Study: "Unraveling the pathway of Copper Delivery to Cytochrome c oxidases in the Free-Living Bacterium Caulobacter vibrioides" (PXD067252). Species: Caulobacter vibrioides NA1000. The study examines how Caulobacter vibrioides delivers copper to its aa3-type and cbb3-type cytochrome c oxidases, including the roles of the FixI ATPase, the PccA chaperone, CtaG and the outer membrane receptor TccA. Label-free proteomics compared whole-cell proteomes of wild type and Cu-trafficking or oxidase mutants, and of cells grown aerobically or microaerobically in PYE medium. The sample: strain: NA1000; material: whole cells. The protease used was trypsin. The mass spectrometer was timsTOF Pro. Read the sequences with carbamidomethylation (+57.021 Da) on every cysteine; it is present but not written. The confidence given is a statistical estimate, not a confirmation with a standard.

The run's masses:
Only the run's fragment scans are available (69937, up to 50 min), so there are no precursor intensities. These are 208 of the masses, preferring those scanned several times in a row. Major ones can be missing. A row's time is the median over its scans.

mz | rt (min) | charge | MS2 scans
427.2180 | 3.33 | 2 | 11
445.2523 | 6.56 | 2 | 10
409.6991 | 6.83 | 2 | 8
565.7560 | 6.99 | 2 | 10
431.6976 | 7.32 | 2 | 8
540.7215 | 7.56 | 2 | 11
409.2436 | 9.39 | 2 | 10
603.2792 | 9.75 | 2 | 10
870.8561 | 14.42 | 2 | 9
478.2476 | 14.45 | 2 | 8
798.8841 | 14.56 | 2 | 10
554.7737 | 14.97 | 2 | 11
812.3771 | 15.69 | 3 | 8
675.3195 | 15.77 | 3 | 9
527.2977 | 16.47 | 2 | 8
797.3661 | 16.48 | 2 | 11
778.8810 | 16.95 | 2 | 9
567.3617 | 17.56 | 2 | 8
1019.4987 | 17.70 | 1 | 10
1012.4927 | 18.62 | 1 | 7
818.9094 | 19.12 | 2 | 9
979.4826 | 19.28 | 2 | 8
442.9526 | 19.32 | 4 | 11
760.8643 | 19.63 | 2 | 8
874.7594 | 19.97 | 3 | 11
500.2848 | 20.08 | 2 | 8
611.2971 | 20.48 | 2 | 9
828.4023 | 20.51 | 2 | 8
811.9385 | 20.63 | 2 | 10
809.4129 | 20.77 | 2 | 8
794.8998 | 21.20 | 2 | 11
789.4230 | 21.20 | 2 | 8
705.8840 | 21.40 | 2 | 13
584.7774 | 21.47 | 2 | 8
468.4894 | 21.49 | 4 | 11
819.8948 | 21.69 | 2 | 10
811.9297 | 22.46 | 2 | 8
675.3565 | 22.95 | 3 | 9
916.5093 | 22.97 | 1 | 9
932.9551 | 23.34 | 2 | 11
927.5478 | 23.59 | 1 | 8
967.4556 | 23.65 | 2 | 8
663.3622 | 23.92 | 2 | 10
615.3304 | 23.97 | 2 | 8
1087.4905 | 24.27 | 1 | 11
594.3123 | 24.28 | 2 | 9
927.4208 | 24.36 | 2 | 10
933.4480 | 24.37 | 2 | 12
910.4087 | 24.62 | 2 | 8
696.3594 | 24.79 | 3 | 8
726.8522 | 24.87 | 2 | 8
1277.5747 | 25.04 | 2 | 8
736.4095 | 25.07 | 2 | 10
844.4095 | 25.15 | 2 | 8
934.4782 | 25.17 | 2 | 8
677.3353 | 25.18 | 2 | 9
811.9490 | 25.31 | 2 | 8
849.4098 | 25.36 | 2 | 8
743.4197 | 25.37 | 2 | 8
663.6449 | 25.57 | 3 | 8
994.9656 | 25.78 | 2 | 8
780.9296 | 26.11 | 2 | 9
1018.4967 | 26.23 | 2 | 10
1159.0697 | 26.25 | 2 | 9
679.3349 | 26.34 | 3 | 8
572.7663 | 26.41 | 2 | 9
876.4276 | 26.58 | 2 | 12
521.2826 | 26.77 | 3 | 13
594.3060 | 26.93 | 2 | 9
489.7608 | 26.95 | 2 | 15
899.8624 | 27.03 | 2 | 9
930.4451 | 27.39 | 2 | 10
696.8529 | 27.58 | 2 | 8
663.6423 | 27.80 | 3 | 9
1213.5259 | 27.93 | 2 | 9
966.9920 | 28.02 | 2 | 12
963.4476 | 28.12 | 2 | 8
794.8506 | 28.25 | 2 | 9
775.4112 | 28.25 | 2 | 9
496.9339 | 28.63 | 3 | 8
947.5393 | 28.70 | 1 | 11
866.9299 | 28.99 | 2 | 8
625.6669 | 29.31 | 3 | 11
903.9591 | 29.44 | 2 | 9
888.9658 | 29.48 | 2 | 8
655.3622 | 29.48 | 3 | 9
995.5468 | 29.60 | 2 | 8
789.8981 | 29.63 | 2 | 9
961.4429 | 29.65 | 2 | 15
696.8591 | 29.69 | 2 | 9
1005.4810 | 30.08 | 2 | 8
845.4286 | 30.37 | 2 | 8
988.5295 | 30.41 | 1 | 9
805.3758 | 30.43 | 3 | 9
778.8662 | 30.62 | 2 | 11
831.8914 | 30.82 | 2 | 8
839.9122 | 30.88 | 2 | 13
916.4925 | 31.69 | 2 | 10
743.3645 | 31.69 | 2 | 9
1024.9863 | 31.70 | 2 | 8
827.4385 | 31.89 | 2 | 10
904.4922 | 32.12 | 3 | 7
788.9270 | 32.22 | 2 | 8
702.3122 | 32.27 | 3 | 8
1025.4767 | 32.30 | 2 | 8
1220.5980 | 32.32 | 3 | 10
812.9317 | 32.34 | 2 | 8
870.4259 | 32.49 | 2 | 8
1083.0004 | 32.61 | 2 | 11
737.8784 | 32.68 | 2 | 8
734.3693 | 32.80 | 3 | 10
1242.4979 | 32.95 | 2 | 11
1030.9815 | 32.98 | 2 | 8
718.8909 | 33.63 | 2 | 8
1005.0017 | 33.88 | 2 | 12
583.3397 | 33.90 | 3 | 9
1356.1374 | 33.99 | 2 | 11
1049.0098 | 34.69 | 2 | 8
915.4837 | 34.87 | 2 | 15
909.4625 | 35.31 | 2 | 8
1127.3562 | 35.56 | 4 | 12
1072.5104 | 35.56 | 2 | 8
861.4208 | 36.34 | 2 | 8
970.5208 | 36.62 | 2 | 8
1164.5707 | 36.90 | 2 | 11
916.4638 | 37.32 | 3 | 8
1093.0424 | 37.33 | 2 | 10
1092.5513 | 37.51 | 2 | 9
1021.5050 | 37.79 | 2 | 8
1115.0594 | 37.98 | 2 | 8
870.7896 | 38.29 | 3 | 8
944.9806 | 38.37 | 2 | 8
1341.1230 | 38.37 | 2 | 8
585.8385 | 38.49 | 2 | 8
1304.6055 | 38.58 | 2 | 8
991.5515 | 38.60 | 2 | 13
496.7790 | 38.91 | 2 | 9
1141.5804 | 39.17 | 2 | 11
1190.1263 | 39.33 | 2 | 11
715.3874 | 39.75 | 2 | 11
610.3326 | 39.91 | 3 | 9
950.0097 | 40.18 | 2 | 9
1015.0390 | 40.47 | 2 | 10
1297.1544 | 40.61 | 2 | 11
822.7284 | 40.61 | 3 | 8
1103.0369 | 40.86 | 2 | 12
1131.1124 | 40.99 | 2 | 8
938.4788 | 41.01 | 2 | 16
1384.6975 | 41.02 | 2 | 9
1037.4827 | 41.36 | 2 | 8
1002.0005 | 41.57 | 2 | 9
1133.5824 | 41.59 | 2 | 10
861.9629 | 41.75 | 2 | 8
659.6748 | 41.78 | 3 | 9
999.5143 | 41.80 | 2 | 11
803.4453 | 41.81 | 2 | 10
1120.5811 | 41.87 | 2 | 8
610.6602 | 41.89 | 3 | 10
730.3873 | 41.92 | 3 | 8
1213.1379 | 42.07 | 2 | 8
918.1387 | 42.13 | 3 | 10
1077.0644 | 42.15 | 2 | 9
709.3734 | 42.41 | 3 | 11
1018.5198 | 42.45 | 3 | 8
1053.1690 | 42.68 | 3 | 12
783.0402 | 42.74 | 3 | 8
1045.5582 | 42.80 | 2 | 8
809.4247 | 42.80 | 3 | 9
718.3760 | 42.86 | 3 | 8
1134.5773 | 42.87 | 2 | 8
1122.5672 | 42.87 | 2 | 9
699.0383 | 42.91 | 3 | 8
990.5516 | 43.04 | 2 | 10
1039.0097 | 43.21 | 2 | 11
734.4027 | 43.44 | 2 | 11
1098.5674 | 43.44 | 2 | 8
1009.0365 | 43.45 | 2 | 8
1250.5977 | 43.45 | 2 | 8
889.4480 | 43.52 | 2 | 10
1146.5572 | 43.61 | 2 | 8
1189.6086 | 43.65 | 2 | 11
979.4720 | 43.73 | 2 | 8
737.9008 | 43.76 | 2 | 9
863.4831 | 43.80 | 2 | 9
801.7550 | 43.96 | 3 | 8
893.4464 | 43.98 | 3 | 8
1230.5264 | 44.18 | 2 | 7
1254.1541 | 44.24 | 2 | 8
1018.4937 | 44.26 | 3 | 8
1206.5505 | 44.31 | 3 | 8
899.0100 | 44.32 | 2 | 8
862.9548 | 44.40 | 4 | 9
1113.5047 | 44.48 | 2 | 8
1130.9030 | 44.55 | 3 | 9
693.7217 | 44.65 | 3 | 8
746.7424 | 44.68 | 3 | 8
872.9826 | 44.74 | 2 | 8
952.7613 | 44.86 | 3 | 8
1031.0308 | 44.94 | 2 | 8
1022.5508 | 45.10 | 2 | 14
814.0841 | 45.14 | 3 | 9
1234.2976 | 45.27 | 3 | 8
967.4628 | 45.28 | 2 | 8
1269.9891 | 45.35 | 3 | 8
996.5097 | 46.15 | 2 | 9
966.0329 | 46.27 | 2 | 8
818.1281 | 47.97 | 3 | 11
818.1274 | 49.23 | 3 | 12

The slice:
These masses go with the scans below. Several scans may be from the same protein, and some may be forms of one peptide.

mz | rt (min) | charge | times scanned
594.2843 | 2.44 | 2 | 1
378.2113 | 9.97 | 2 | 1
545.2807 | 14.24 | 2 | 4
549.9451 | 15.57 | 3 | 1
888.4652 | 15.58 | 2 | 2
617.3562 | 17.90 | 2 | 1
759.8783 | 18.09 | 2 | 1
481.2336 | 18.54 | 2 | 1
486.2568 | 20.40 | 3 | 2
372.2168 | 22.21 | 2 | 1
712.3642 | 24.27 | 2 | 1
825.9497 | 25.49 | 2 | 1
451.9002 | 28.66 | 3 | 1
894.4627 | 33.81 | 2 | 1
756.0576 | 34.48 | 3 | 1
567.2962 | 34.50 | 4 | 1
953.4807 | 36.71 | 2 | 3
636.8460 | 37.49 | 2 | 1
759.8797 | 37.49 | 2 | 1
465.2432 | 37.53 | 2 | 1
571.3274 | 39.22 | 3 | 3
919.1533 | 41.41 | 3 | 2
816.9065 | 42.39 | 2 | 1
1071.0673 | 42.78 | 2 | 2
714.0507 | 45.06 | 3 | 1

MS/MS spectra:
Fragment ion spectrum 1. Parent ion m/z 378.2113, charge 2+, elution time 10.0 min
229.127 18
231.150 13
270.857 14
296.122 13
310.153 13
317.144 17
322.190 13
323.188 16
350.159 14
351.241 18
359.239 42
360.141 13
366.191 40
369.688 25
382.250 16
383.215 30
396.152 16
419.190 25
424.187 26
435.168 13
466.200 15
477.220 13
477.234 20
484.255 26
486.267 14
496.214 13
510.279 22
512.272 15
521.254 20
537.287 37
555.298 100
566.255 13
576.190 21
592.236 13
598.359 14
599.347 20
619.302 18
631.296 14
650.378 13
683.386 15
Sequence: TVTAAHR [moderate, 80%]
From: DNA (cytosine-5-)-methyltransferase (CA606_18430, A0A290MXJ6), if the peptide is right
Assignments:
366.191: y3-NH3
383.215: y3
537.287: y5-H2O
555.298: y5

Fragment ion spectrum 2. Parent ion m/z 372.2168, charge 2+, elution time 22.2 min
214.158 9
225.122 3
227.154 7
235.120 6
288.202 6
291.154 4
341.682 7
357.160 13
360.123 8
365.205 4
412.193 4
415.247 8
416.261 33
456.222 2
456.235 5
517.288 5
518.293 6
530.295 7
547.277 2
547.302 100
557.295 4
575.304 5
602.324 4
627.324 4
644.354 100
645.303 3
Sequence: no reliable match

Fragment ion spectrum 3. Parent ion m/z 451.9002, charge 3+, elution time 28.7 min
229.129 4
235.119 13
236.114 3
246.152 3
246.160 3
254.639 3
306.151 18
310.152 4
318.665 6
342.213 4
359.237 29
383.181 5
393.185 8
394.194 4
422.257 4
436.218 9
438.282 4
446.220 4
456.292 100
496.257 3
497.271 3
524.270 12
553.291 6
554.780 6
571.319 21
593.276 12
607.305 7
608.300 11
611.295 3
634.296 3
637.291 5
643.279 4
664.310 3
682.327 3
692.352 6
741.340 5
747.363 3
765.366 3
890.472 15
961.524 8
Sequence: GTPHAFATDPLAR [very high, 99%]
From: DUF924 domain-containing protein (CCNA_02206, A0A0H3CA39)
Assignments:
229.129: y2-NH3
235.119: internal PH
246.160: y2
306.151: b6 2+
342.213: y3-NH3
359.237: y3
383.181: b8-H2O 2+
393.185: b4
438.282: y4-H2O
446.220: precursor-NH3 3+
456.292: y4
554.780: b11 2+
571.319: y5
593.276: b6-H2O
611.295: b6
664.310: b7-H2O
682.327: b7
765.366: b8-H2O
890.472: y8
961.524: y9

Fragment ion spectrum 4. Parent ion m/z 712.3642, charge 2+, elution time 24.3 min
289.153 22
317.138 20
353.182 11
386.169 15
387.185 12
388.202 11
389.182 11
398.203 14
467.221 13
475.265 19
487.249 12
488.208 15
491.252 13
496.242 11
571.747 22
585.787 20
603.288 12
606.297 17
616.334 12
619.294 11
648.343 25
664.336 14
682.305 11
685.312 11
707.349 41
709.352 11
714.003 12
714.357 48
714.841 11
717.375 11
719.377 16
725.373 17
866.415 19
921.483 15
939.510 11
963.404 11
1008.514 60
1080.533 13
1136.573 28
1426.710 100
Sequence: VTSGASTLTMQTAR [high, 90%]
From: peptidoglycan glycosyltransferase (pbpZ, A0A0H3CCU5)
Assignments:
398.203: b5-H2O
475.265: y4
496.242: y9-NH3 2+
606.297: y5
707.349: y6
717.375: b8
921.483: y8
1008.514: y9
1136.573: y11

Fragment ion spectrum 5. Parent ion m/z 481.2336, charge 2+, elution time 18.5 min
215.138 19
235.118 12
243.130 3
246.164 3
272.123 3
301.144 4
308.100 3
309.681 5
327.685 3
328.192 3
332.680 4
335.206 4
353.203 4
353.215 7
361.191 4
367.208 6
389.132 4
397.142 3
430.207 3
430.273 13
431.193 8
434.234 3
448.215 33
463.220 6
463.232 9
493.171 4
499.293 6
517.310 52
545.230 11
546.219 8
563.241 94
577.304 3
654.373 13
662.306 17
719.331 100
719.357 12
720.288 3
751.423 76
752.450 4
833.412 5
Sequence: ELGVDSEGR [very high, 99%]
From: Acyl-CoA dehydrogenase (CCNA_02128, A0A0H3CB66)
Assignments:
215.138: a2
272.123: internal GVD
389.132: internal DSEG
430.207: y4-H2O
448.215: y4
545.230: y5-H2O
546.219: y5-NH3
563.241: y5
662.306: y6
719.331: y7

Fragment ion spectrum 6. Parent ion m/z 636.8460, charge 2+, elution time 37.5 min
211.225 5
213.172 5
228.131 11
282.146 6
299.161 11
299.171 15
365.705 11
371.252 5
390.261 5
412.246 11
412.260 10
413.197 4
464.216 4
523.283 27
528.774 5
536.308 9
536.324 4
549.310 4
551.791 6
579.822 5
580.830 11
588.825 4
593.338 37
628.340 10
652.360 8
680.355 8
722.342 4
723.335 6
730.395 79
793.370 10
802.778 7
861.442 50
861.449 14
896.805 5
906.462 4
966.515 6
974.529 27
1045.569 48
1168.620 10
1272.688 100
Sequence: NLALMHGFTIR [very high, 99%]
From: FecR family protein (CCNA_01188, A0A0H3C6Q0)
Assignments:
228.131: b2
282.146: b3-NH3
299.171: b3
365.705: y6 2+
412.260: b4
523.283: y9 2+
536.324: y4
579.822: y10 2+
593.338: y5
628.340: precursor-NH3 2+
652.360: a6
680.355: b6
730.395: y6
861.442: y7
974.529: y8
1045.569: y9
1272.688: precursor

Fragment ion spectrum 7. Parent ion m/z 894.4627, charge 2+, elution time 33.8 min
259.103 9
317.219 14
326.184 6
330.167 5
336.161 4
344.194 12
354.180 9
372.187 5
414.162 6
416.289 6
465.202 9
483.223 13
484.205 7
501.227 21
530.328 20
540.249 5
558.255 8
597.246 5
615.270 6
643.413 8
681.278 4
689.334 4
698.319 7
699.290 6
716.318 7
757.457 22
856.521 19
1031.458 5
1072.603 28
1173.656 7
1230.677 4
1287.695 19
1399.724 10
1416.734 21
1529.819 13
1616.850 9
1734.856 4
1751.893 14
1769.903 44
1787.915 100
Sequence: GNSIEGGTSEVNLNVVAK [very high, 99%]
From: Acyl-CoA dehydrogenase (CCNA_02128, A0A0H3CB66)
Assignments:
259.103: b3
317.219: y3
330.167: internal SIE
344.194: a4
354.180: b4-H2O
372.187: b4
416.289: y4
483.223: b5-H2O
484.205: b5-NH3
501.227: b5
530.328: y5
540.249: b6-H2O
558.255: b6
615.270: b7
643.413: y6
698.319: b8-H2O
699.290: b8-NH3
716.318: b8
757.457: y7
856.521: y8
1031.458: b11
1072.603: y10
1173.656: y11
1230.677: y12
1287.695: y13
1399.724: y14-NH3
1416.734: y14
1529.819: y15
1616.850: y16
1787.915: precursor

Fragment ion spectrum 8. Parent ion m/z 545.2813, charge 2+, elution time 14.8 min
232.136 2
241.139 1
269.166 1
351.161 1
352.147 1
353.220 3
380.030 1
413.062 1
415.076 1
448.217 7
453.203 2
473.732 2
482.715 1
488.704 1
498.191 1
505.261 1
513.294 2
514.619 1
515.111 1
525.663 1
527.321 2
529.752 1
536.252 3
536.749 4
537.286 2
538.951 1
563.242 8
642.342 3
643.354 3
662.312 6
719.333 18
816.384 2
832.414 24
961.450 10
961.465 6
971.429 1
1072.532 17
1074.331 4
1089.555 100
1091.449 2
Compared with scan 5, the neutral mass is about 128.10 Da heavier. Shared peaks include scan 5's y4, y5, y6 and y7.
Sequence: KELGVDSEGR [very high, 99%]
From: Acyl-CoA dehydrogenase (CCNA_02128, A0A0H3CB66)
Assignments:
351.161: y7-H2O 2+
353.220: b3-H2O
448.217: y4
527.321: b5
563.242: y5
642.342: b6
662.312: y6
719.333: y7
832.414: y8
961.465: y9
1089.555: precursor

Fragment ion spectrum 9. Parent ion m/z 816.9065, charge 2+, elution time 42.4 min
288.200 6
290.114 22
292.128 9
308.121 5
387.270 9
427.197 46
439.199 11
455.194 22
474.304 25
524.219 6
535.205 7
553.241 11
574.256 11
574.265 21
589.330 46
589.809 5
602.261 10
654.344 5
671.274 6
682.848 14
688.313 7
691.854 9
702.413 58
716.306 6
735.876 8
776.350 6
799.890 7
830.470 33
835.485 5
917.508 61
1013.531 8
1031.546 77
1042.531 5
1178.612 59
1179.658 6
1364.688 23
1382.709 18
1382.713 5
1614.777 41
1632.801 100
Sequence: YSGFFNSQLDSVLR [very high, 99%]
From: Ureidoacrylate amidohydrolase RutB (rutB, B8H1Q1)
Assignments:
288.200: y2
290.114: b3-H2O
292.128: internal SGF
308.121: b3
387.270: y3
427.197: a4
439.199: internal SGFF
455.194: b4
474.304: y4
574.265: a5
589.330: y5
589.809: y10 2+
602.261: b5
654.344: y11-H2O 2+
682.848: y12-H2O 2+
691.854: y12 2+
702.413: y6
716.306: b6
830.470: y7
917.508: y8
1013.531: y9-H2O
1031.546: y9
1178.612: y10
1364.688: y12-H2O
1382.709: y12
1632.801: precursor

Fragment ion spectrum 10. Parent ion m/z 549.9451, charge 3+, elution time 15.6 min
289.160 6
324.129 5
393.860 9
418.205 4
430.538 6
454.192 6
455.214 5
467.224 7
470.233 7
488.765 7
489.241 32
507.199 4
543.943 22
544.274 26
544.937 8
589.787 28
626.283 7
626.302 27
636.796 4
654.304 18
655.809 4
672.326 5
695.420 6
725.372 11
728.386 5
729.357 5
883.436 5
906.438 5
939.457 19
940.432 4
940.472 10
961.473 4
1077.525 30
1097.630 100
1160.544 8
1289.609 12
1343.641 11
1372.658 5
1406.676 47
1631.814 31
Sequence: QIVETHGGTVHAENR [very high, 99%]
From: histidine kinase (chvG, A0A0H3C4S8)
Assignments:
289.160: y2
418.205: y3
467.224: internal VETH
489.241: y4
543.943: precursor-H2O 3+
544.274: precursor-NH3 3+
589.787: y11 2+
626.302: y5
654.304: y12 2+
725.372: y6
883.436: y8
906.438: b9-NH3
940.472: y9
1077.525: y10
1160.544: y11-H2O
1289.609: y12-H2O
1406.676: y13

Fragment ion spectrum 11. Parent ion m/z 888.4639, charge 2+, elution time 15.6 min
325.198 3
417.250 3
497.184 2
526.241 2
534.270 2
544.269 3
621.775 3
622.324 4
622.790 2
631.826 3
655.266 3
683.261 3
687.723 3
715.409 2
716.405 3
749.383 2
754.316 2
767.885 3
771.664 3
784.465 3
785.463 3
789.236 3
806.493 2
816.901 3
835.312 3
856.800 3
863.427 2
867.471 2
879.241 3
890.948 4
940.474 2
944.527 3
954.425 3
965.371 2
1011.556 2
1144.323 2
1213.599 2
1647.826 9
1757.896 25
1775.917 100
Sequence: QIVETHGGTVHAENRK [low, 60%]
From: histidine kinase (chvG, A0A0H3C4S8), if the peptide is right
Assignments:
417.250: y3
767.885: y14 2+
1213.599: b12-NH3
1647.826: y15
1775.917: precursor

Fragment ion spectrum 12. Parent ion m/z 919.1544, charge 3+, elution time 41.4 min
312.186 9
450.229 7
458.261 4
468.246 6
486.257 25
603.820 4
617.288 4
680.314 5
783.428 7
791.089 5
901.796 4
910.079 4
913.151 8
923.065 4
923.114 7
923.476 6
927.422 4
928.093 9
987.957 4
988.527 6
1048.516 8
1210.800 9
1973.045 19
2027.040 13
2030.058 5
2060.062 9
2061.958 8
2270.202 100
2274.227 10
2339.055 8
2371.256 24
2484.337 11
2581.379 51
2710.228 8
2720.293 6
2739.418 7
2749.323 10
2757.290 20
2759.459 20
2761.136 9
Sequence: SSPITPLSPGCVMLPARPEPLPVDPK [high, 90%]
From: Ureidoacrylate amidohydrolase RutB (rutB, B8H1Q1)
Assignments:
458.261: y4
468.246: b5-H2O
486.257: b5
783.428: b8
913.151: precursor-H2O 3+
1973.045: y18
2060.062: y19
2270.202: y21
2371.256: y22
2484.337: y23
2581.379: y24

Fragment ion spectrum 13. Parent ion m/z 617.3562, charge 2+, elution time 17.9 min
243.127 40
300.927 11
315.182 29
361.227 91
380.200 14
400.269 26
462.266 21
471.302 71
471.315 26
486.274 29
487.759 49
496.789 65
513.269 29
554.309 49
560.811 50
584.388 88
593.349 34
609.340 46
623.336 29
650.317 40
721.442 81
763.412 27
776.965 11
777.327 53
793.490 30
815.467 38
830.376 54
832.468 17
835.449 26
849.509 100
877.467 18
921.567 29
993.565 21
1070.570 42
Sequence: IEAAGAHLARPK [very high, 99%]
From: peptidoglycan glycosyltransferase (pbpZ, A0A0H3CCU5)
Assignments:
361.227: y6 2+
400.269: y3
471.302: y4
513.269: b6
560.811: y11 2+
584.388: y5
650.317: b7
721.442: y6
763.412: b8
832.468: y8-NH3
849.509: y8
1070.570: b11-NH3

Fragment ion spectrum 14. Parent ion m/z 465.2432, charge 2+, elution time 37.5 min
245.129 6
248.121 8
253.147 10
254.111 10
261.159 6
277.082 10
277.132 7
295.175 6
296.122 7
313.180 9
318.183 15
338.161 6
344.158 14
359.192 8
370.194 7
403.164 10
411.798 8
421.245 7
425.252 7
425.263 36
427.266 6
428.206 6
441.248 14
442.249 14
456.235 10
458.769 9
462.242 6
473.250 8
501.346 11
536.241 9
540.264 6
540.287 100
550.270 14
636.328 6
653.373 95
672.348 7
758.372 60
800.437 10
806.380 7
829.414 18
Sequence: [Acetyl]-SFLDLHR [high, 95%]
From: Type II secretion pathway protein C (CCNA_00171, A0A0H3C2Y0)
Assignments:
261.159: internal FL
318.183: y5-H2O 2+
425.263: y3
456.235: precursor-H2O 2+
540.287: y4
653.373: y5
800.437: y6

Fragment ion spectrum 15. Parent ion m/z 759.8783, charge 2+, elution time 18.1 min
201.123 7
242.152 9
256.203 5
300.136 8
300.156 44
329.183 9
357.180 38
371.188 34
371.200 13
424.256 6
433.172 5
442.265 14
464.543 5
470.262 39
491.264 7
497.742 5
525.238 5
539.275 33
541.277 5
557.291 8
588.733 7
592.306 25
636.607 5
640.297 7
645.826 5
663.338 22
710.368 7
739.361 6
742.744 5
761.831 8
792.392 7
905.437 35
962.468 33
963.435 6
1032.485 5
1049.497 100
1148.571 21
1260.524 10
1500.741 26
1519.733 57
Sequence: IDAAVSGGGQATSTQR [very high, 99%]
From: 17 kDa surface antigen (CCNA_00359, A0A0H3C5P3)
Assignments:
201.123: a2
242.152: internal AAV
300.156: b3
329.183: internal AAVS
357.180: internal DAAV
371.188: b4
442.265: a5
470.262: b5
491.264: y4
539.275: b6-H2O
557.291: b6
592.306: y5
645.826: y14 2+
663.338: y6
905.437: y9
962.468: y10
1032.485: y11-NH3
1049.497: y11
1148.571: y12

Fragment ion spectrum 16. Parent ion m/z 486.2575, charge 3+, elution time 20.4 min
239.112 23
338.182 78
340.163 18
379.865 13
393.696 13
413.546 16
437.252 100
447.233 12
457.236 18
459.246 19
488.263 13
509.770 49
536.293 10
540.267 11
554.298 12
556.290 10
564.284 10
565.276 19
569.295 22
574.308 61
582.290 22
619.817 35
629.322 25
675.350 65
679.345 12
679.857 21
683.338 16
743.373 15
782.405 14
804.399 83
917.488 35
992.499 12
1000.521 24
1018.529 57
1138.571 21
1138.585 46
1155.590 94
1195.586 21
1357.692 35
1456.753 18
Sequence: AYNLVGGETLTYR [low, 55%]
From: NADH-ubiquinone oxidoreductase (CCNA_03538, A0A0H3CF78), if the peptide is right
Assignments:
338.182: y2
675.350: b7
782.405: y6
804.399: b8
1000.521: b10-H2O
1018.529: b10
1456.753: precursor

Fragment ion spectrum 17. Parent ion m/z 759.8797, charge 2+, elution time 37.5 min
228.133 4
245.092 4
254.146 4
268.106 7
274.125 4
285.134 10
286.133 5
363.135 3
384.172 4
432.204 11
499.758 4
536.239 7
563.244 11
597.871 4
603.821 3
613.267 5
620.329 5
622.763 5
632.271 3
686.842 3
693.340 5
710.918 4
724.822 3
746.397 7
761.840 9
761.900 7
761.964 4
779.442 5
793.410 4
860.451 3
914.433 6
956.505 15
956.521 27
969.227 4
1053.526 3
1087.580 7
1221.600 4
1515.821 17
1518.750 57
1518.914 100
Sequence: FHFMPLSGAGEGLR [low, 60%]
From: NADH-ubiquinone oxidoreductase (CCNA_03538, A0A0H3CF78), if the peptide is right
Assignments:
285.134: b2
432.204: b3
563.244: b4
956.521: y10
1518.750: precursor

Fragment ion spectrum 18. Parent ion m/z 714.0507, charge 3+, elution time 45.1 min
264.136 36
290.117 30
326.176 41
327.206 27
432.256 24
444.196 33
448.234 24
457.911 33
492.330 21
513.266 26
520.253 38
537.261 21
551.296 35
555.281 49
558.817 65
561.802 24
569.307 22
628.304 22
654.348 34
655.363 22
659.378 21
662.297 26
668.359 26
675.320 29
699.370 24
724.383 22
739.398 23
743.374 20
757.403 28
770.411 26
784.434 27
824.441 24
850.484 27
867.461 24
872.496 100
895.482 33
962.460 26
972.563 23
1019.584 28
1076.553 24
Sequence: NPETLVIGAEPFVNGVASAVR [high, 90%]
From: tRNA (guanine-N(7)-)-methyltransferase (trmB, B8GX04)
Assignments:
432.256: y4
537.261: b5-H2O
555.281: b5
558.817: y11 2+
654.348: b6
659.378: y7
784.434: y16-H2O 2+
824.441: b8
872.496: y9
895.482: b9

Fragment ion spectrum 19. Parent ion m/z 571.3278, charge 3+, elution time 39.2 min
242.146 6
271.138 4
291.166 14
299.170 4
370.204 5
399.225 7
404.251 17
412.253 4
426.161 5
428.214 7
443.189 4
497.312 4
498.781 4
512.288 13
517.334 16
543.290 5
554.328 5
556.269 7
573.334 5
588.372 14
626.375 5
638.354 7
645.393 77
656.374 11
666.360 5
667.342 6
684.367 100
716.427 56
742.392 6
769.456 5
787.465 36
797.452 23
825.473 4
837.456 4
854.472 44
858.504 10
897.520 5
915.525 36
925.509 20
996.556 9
Sequence: KQEGGALIGAAAGALLGSK [very high, 99%]
From: 17 kDa surface antigen (CCNA_00359, A0A0H3C5P3)
Assignments:
271.138: internal GAAA
291.166: y3
299.170: internal GGAL
399.225: b8 2+
404.251: y4
498.781: b11 2+
517.334: y5
588.372: y6
626.375: y15-H2O 2+
645.393: y7
656.374: a7
666.360: b7-H2O
667.342: b7-NH3
684.367: b7
716.427: y8
769.456: y9-H2O
787.465: y9
797.452: b8
854.472: b9
858.504: y10
897.520: y11-H2O
915.525: y11
925.509: b10
996.556: b11

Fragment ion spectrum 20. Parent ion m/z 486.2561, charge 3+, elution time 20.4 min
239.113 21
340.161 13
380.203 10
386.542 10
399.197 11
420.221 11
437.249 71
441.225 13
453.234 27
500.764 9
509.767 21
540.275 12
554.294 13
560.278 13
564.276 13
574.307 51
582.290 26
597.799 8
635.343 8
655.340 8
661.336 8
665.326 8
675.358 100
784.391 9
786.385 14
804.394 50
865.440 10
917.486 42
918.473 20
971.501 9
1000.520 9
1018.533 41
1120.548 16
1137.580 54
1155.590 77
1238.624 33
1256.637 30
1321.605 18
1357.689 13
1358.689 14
Sequence: AYNLVGGETLTYR [moderate, 70%]
From: NADH-ubiquinone oxidoreductase (CCNA_03538, A0A0H3CF78), if the peptide is right
Assignments:
420.221: y7 2+
635.343: y5-H2O
675.358: b7
786.385: b8-H2O
804.394: b8
1000.520: b10-H2O
1018.533: b10

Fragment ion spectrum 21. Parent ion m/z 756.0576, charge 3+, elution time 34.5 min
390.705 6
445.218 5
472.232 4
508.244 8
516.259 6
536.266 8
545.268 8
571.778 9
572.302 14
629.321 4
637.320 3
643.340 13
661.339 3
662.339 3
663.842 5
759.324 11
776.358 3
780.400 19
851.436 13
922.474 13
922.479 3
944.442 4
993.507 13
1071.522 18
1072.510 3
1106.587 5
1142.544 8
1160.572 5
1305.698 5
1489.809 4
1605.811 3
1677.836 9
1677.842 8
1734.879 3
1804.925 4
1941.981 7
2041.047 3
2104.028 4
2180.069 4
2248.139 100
Sequence: QPVHAEDLAAGALAAAHAPAAADK [very high, 99%]
From: NADH-ubiquinone oxidoreductase (CCNA_03538, A0A0H3CF78)
Assignments:
390.705: y8 2+
445.218: b4-NH3
472.232: b9-H2O 2+
508.244: b10-NH3 2+
516.259: b5-NH3
536.266: b11-H2O 2+
545.268: b11 2+
571.778: b12-H2O 2+
572.302: y6
643.340: y7
663.842: b14-H2O 2+
780.400: y8
851.436: y9
922.474: y10
944.442: b9-NH3
993.507: y11
1071.522: b11-H2O
1072.510: b11-NH3
1106.587: y12
1142.544: b12-H2O
1160.572: b12
1305.698: y15
1489.809: y17
1605.811: b17-H2O
1677.836: b18-NH3
1804.925: y20
1941.981: y21
2041.047: y22

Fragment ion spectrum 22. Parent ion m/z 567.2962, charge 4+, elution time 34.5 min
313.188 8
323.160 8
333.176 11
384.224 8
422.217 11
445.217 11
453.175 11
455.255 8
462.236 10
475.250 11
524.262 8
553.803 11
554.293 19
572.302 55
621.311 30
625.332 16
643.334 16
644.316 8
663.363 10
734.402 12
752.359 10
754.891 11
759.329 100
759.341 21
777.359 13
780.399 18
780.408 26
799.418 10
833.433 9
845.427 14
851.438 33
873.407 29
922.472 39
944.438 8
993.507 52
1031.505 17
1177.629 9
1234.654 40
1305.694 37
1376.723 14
Same neutral mass as scan 21, in a different charge state and at about the same time. The peaks in common include that scan's y6, y7, y8, y9, y10, y11 and y15.
Sequence: QPVHAEDLAAGALAAAHAPAAADK [very high, 99%]
From: NADH-ubiquinone oxidoreductase (CCNA_03538, A0A0H3CF78)
Assignments:
313.188: internal LAAG
333.176: y3
445.217: b4-NH3
453.175: internal HAED
475.250: y5
553.803: y12 2+
554.293: y6-H2O
572.302: y6
625.332: y7-H2O
643.334: y7
644.316: b6-H2O
759.341: b7-H2O
777.359: b7
780.399: y8
833.433: y9-H2O
851.438: y9
873.407: b8-NH3
922.472: y10
944.438: b9-NH3
993.507: y11
1177.629: y13
1234.654: y14
1305.694: y15
1376.723: y16

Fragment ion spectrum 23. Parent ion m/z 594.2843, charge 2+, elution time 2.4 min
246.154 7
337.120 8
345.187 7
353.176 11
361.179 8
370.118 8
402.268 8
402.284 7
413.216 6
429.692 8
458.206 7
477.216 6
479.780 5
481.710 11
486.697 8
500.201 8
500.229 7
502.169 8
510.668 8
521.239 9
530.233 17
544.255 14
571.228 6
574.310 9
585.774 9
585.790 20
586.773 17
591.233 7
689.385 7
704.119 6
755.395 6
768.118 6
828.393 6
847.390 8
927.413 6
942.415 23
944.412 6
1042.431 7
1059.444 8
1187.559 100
Sequence: KPDQKDDDAR [very high, 99%]
From: histidine kinase (chvG, A0A0H3C4S8)
Assignments:
246.154: y2
361.179: y3
458.206: y4-H2O
481.710: y8 2+
521.239: y9-H2O 2+
530.233: y9 2+
585.774: precursor-NH3 2+
591.233: y5
847.390: y7
942.415: b8
944.412: y8-H2O
1042.431: y9-NH3
1059.444: y9
1187.559: precursor

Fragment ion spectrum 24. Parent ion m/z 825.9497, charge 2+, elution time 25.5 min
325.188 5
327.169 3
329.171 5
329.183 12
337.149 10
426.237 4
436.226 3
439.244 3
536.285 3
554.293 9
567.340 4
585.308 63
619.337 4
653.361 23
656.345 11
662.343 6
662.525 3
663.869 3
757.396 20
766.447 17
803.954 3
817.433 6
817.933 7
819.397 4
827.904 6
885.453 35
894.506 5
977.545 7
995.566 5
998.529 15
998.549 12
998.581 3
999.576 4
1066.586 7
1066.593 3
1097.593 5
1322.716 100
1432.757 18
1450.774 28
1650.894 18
Sequence: TVQPQVIQTAPGQQR [very high, 99%]
From: FecR family protein (CCNA_01188, A0A0H3C6Q0)
Assignments:
325.188: internal VQP
327.169: internal TAPG
329.183: b3
426.237: b4
536.285: b5-H2O
554.293: b5
585.308: y5
653.361: b6
656.345: y6
757.396: y7
766.447: b7
817.433: precursor-NH3 2+
817.933: precursor-NH3 2+ isotope
885.453: y8
894.506: b8
977.545: b9-H2O
995.566: b9
998.529: y9
1066.586: b10
1097.593: y10
1322.716: y12
1432.757: y13-H2O
1450.774: y13
1650.894: precursor

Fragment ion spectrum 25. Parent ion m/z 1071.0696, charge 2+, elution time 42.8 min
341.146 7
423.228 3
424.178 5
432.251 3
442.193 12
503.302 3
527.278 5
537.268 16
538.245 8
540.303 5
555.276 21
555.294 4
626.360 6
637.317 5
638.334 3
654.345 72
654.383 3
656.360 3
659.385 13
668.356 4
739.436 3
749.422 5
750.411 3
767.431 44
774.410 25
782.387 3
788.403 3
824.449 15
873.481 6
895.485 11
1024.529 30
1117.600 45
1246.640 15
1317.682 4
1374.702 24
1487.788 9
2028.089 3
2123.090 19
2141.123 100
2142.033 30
Compared with scan 18, the neutral mass is about 0.99 Da heavier. Shared peaks include scan 18's b5, b6, b8, b9, y4 and y7. Shifted by that mass: that scan's y9 to 873.481.
Sequence: NPETLVIGAEPFVN[Deamidated]GVASAVR [very high, 99%]
From: tRNA (guanine-N(7)-)-methyltransferase (trmB, B8GX04)
Assignments:
341.146: b3
424.178: b4-H2O
432.251: y4
442.193: b4
537.268: b5-H2O
538.245: b5-NH3
540.303: internal PETLV
555.276: b5
637.317: b6-NH3
654.345: b6
659.385: y7
739.436: a7
749.422: b7-H2O
750.411: b7-NH3
767.431: b7
774.410: y8
824.449: b8
873.481: y9
895.485: b9
1024.529: b10
1117.600: y11
1246.640: y12
1317.682: y13
1374.702: y14
1487.788: y15
2141.123: precursor

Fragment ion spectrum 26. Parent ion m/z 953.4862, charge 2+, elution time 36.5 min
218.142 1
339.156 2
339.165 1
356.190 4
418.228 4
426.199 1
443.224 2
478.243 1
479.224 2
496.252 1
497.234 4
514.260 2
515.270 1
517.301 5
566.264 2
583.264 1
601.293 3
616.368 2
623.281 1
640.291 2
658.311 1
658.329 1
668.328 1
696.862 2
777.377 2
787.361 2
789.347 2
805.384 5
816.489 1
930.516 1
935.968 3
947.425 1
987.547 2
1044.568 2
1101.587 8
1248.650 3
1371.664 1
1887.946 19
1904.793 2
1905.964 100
Sequence: QNISASGFGGGGGLSVVEAAK [very high, 99%]
From: Acyl-CoA dehydrogenase (CCNA_02128, A0A0H3CB66)
Assignments:
339.165: b3-NH3
356.190: b3
418.228: y4
426.199: b4-NH3
443.224: b4
496.252: b5-H2O
497.234: b5-NH3
514.260: b5
517.301: y5
601.293: b6
616.368: y6
658.311: b7
696.862: y16 2+
787.361: b8-H2O
805.384: b8
816.489: y8
930.516: y10
987.547: y11
1044.568: y12
1101.587: y13
1248.650: y14
1371.664: b16-H2O
1905.964: precursor

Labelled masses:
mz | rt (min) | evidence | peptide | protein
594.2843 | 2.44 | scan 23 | KPDQKDDDAR | chvG
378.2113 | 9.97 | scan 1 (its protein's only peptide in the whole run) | TVTAAHR (uncertain) | DNA (cytosine-5-)-methyltransferase (A0A290MXJ6), if the peptide is right (rests on one peptide)
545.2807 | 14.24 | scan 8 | KELGVDSEGR | Acyl-CoA dehydrogenase (A0A0H3CB66)
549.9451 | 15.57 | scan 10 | QIVETHGGTVHAENR | chvG
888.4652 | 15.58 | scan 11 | QIVETHGGTVHAENRK (uncertain) | chvG, if the peptide is right
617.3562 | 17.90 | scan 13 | IEAAGAHLARPK | pbpZ
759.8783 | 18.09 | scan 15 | IDAAVSGGGQATSTQR | 17 kDa surface antigen (A0A0H3C5P3)
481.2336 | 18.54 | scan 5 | ELGVDSEGR | Acyl-CoA dehydrogenase (A0A0H3CB66)
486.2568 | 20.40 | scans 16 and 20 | AYNLVGGETLTYR (uncertain) | NADH-ubiquinone oxidoreductase (A0A0H3CF78), if the peptide is right
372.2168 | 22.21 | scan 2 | unassigned | -
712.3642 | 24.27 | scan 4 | VTSGASTLTMQTAR | pbpZ
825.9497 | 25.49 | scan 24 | TVQPQVIQTAPGQQR | FecR family protein (A0A0H3C6Q0)
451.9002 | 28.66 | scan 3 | GTPHAFATDPLAR | DUF924 domain-containing protein (A0A0H3CA39)
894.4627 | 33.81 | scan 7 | GNSIEGGTSEVNLNVVAK | Acyl-CoA dehydrogenase (A0A0H3CB66)
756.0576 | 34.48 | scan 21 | QPVHAEDLAAGALAAAHAPAAADK | NADH-ubiquinone oxidoreductase (A0A0H3CF78)
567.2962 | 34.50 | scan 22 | QPVHAEDLAAGALAAAHAPAAADK | NADH-ubiquinone oxidoreductase (A0A0H3CF78)
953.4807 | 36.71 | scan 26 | QNISASGFGGGGGLSVVEAAK | Acyl-CoA dehydrogenase (A0A0H3CB66)
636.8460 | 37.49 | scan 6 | NLALMHGFTIR | FecR family protein (A0A0H3C6Q0)
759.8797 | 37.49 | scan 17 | FHFMPLSGAGEGLR (uncertain) | NADH-ubiquinone oxidoreductase (A0A0H3CF78), if the peptide is right
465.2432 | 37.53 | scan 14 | [Acetyl]-SFLDLHR | Type II secretion pathway protein C (A0A0H3C2Y0)
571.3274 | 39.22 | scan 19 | KQEGGALIGAAAGALLGSK | 17 kDa surface antigen (A0A0H3C5P3)
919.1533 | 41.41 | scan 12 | SSPITPLSPGCVMLPARPEPLPVDPK | rutB
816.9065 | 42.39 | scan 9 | YSGFFNSQLDSVLR | rutB
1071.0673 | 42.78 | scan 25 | NPETLVIGAEPFVN[Deamidated]GVASAVR | trmB
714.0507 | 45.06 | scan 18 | NPETLVIGAEPFVNGVASAVR | trmB

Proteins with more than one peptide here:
- Scans 4 and 13: 2 peptides of peptidoglycan glycosyltransferase (pbpZ, A0A0H3CCU5). These scans cover residues 156-169 and 460-471 of its 727 residues.
- Scans 5, 7, 8 and 26: 4 peptides of Acyl-CoA dehydrogenase (CCNA_02128, A0A0H3CB66). These scans cover residues 254-284 and 375-392 of its 401 residues.
- Scans 6 and 24: 2 peptides of FecR family protein (CCNA_01188, A0A0H3C6Q0). These scans cover residues 97-111 and 287-297 of its 307 residues.
- Scans 9 and 12: 2 peptides of Ureidoacrylate amidohydrolase RutB (rutB, B8H1Q1). These scans cover residues 2-27 and 147-160 of its 238 residues.
- Scans 10 and 23: 2 peptides of histidine kinase (chvG, A0A0H3C4S8). These scans cover residues 138-147 and 499-513 of its 534 residues. Scan 11 may belong here too.
- Scans 15 and 19: 2 peptides of 17 kDa surface antigen (CCNA_00359, A0A0H3C5P3). These scans cover residues 48-66 and 234-249 of its 265 residues.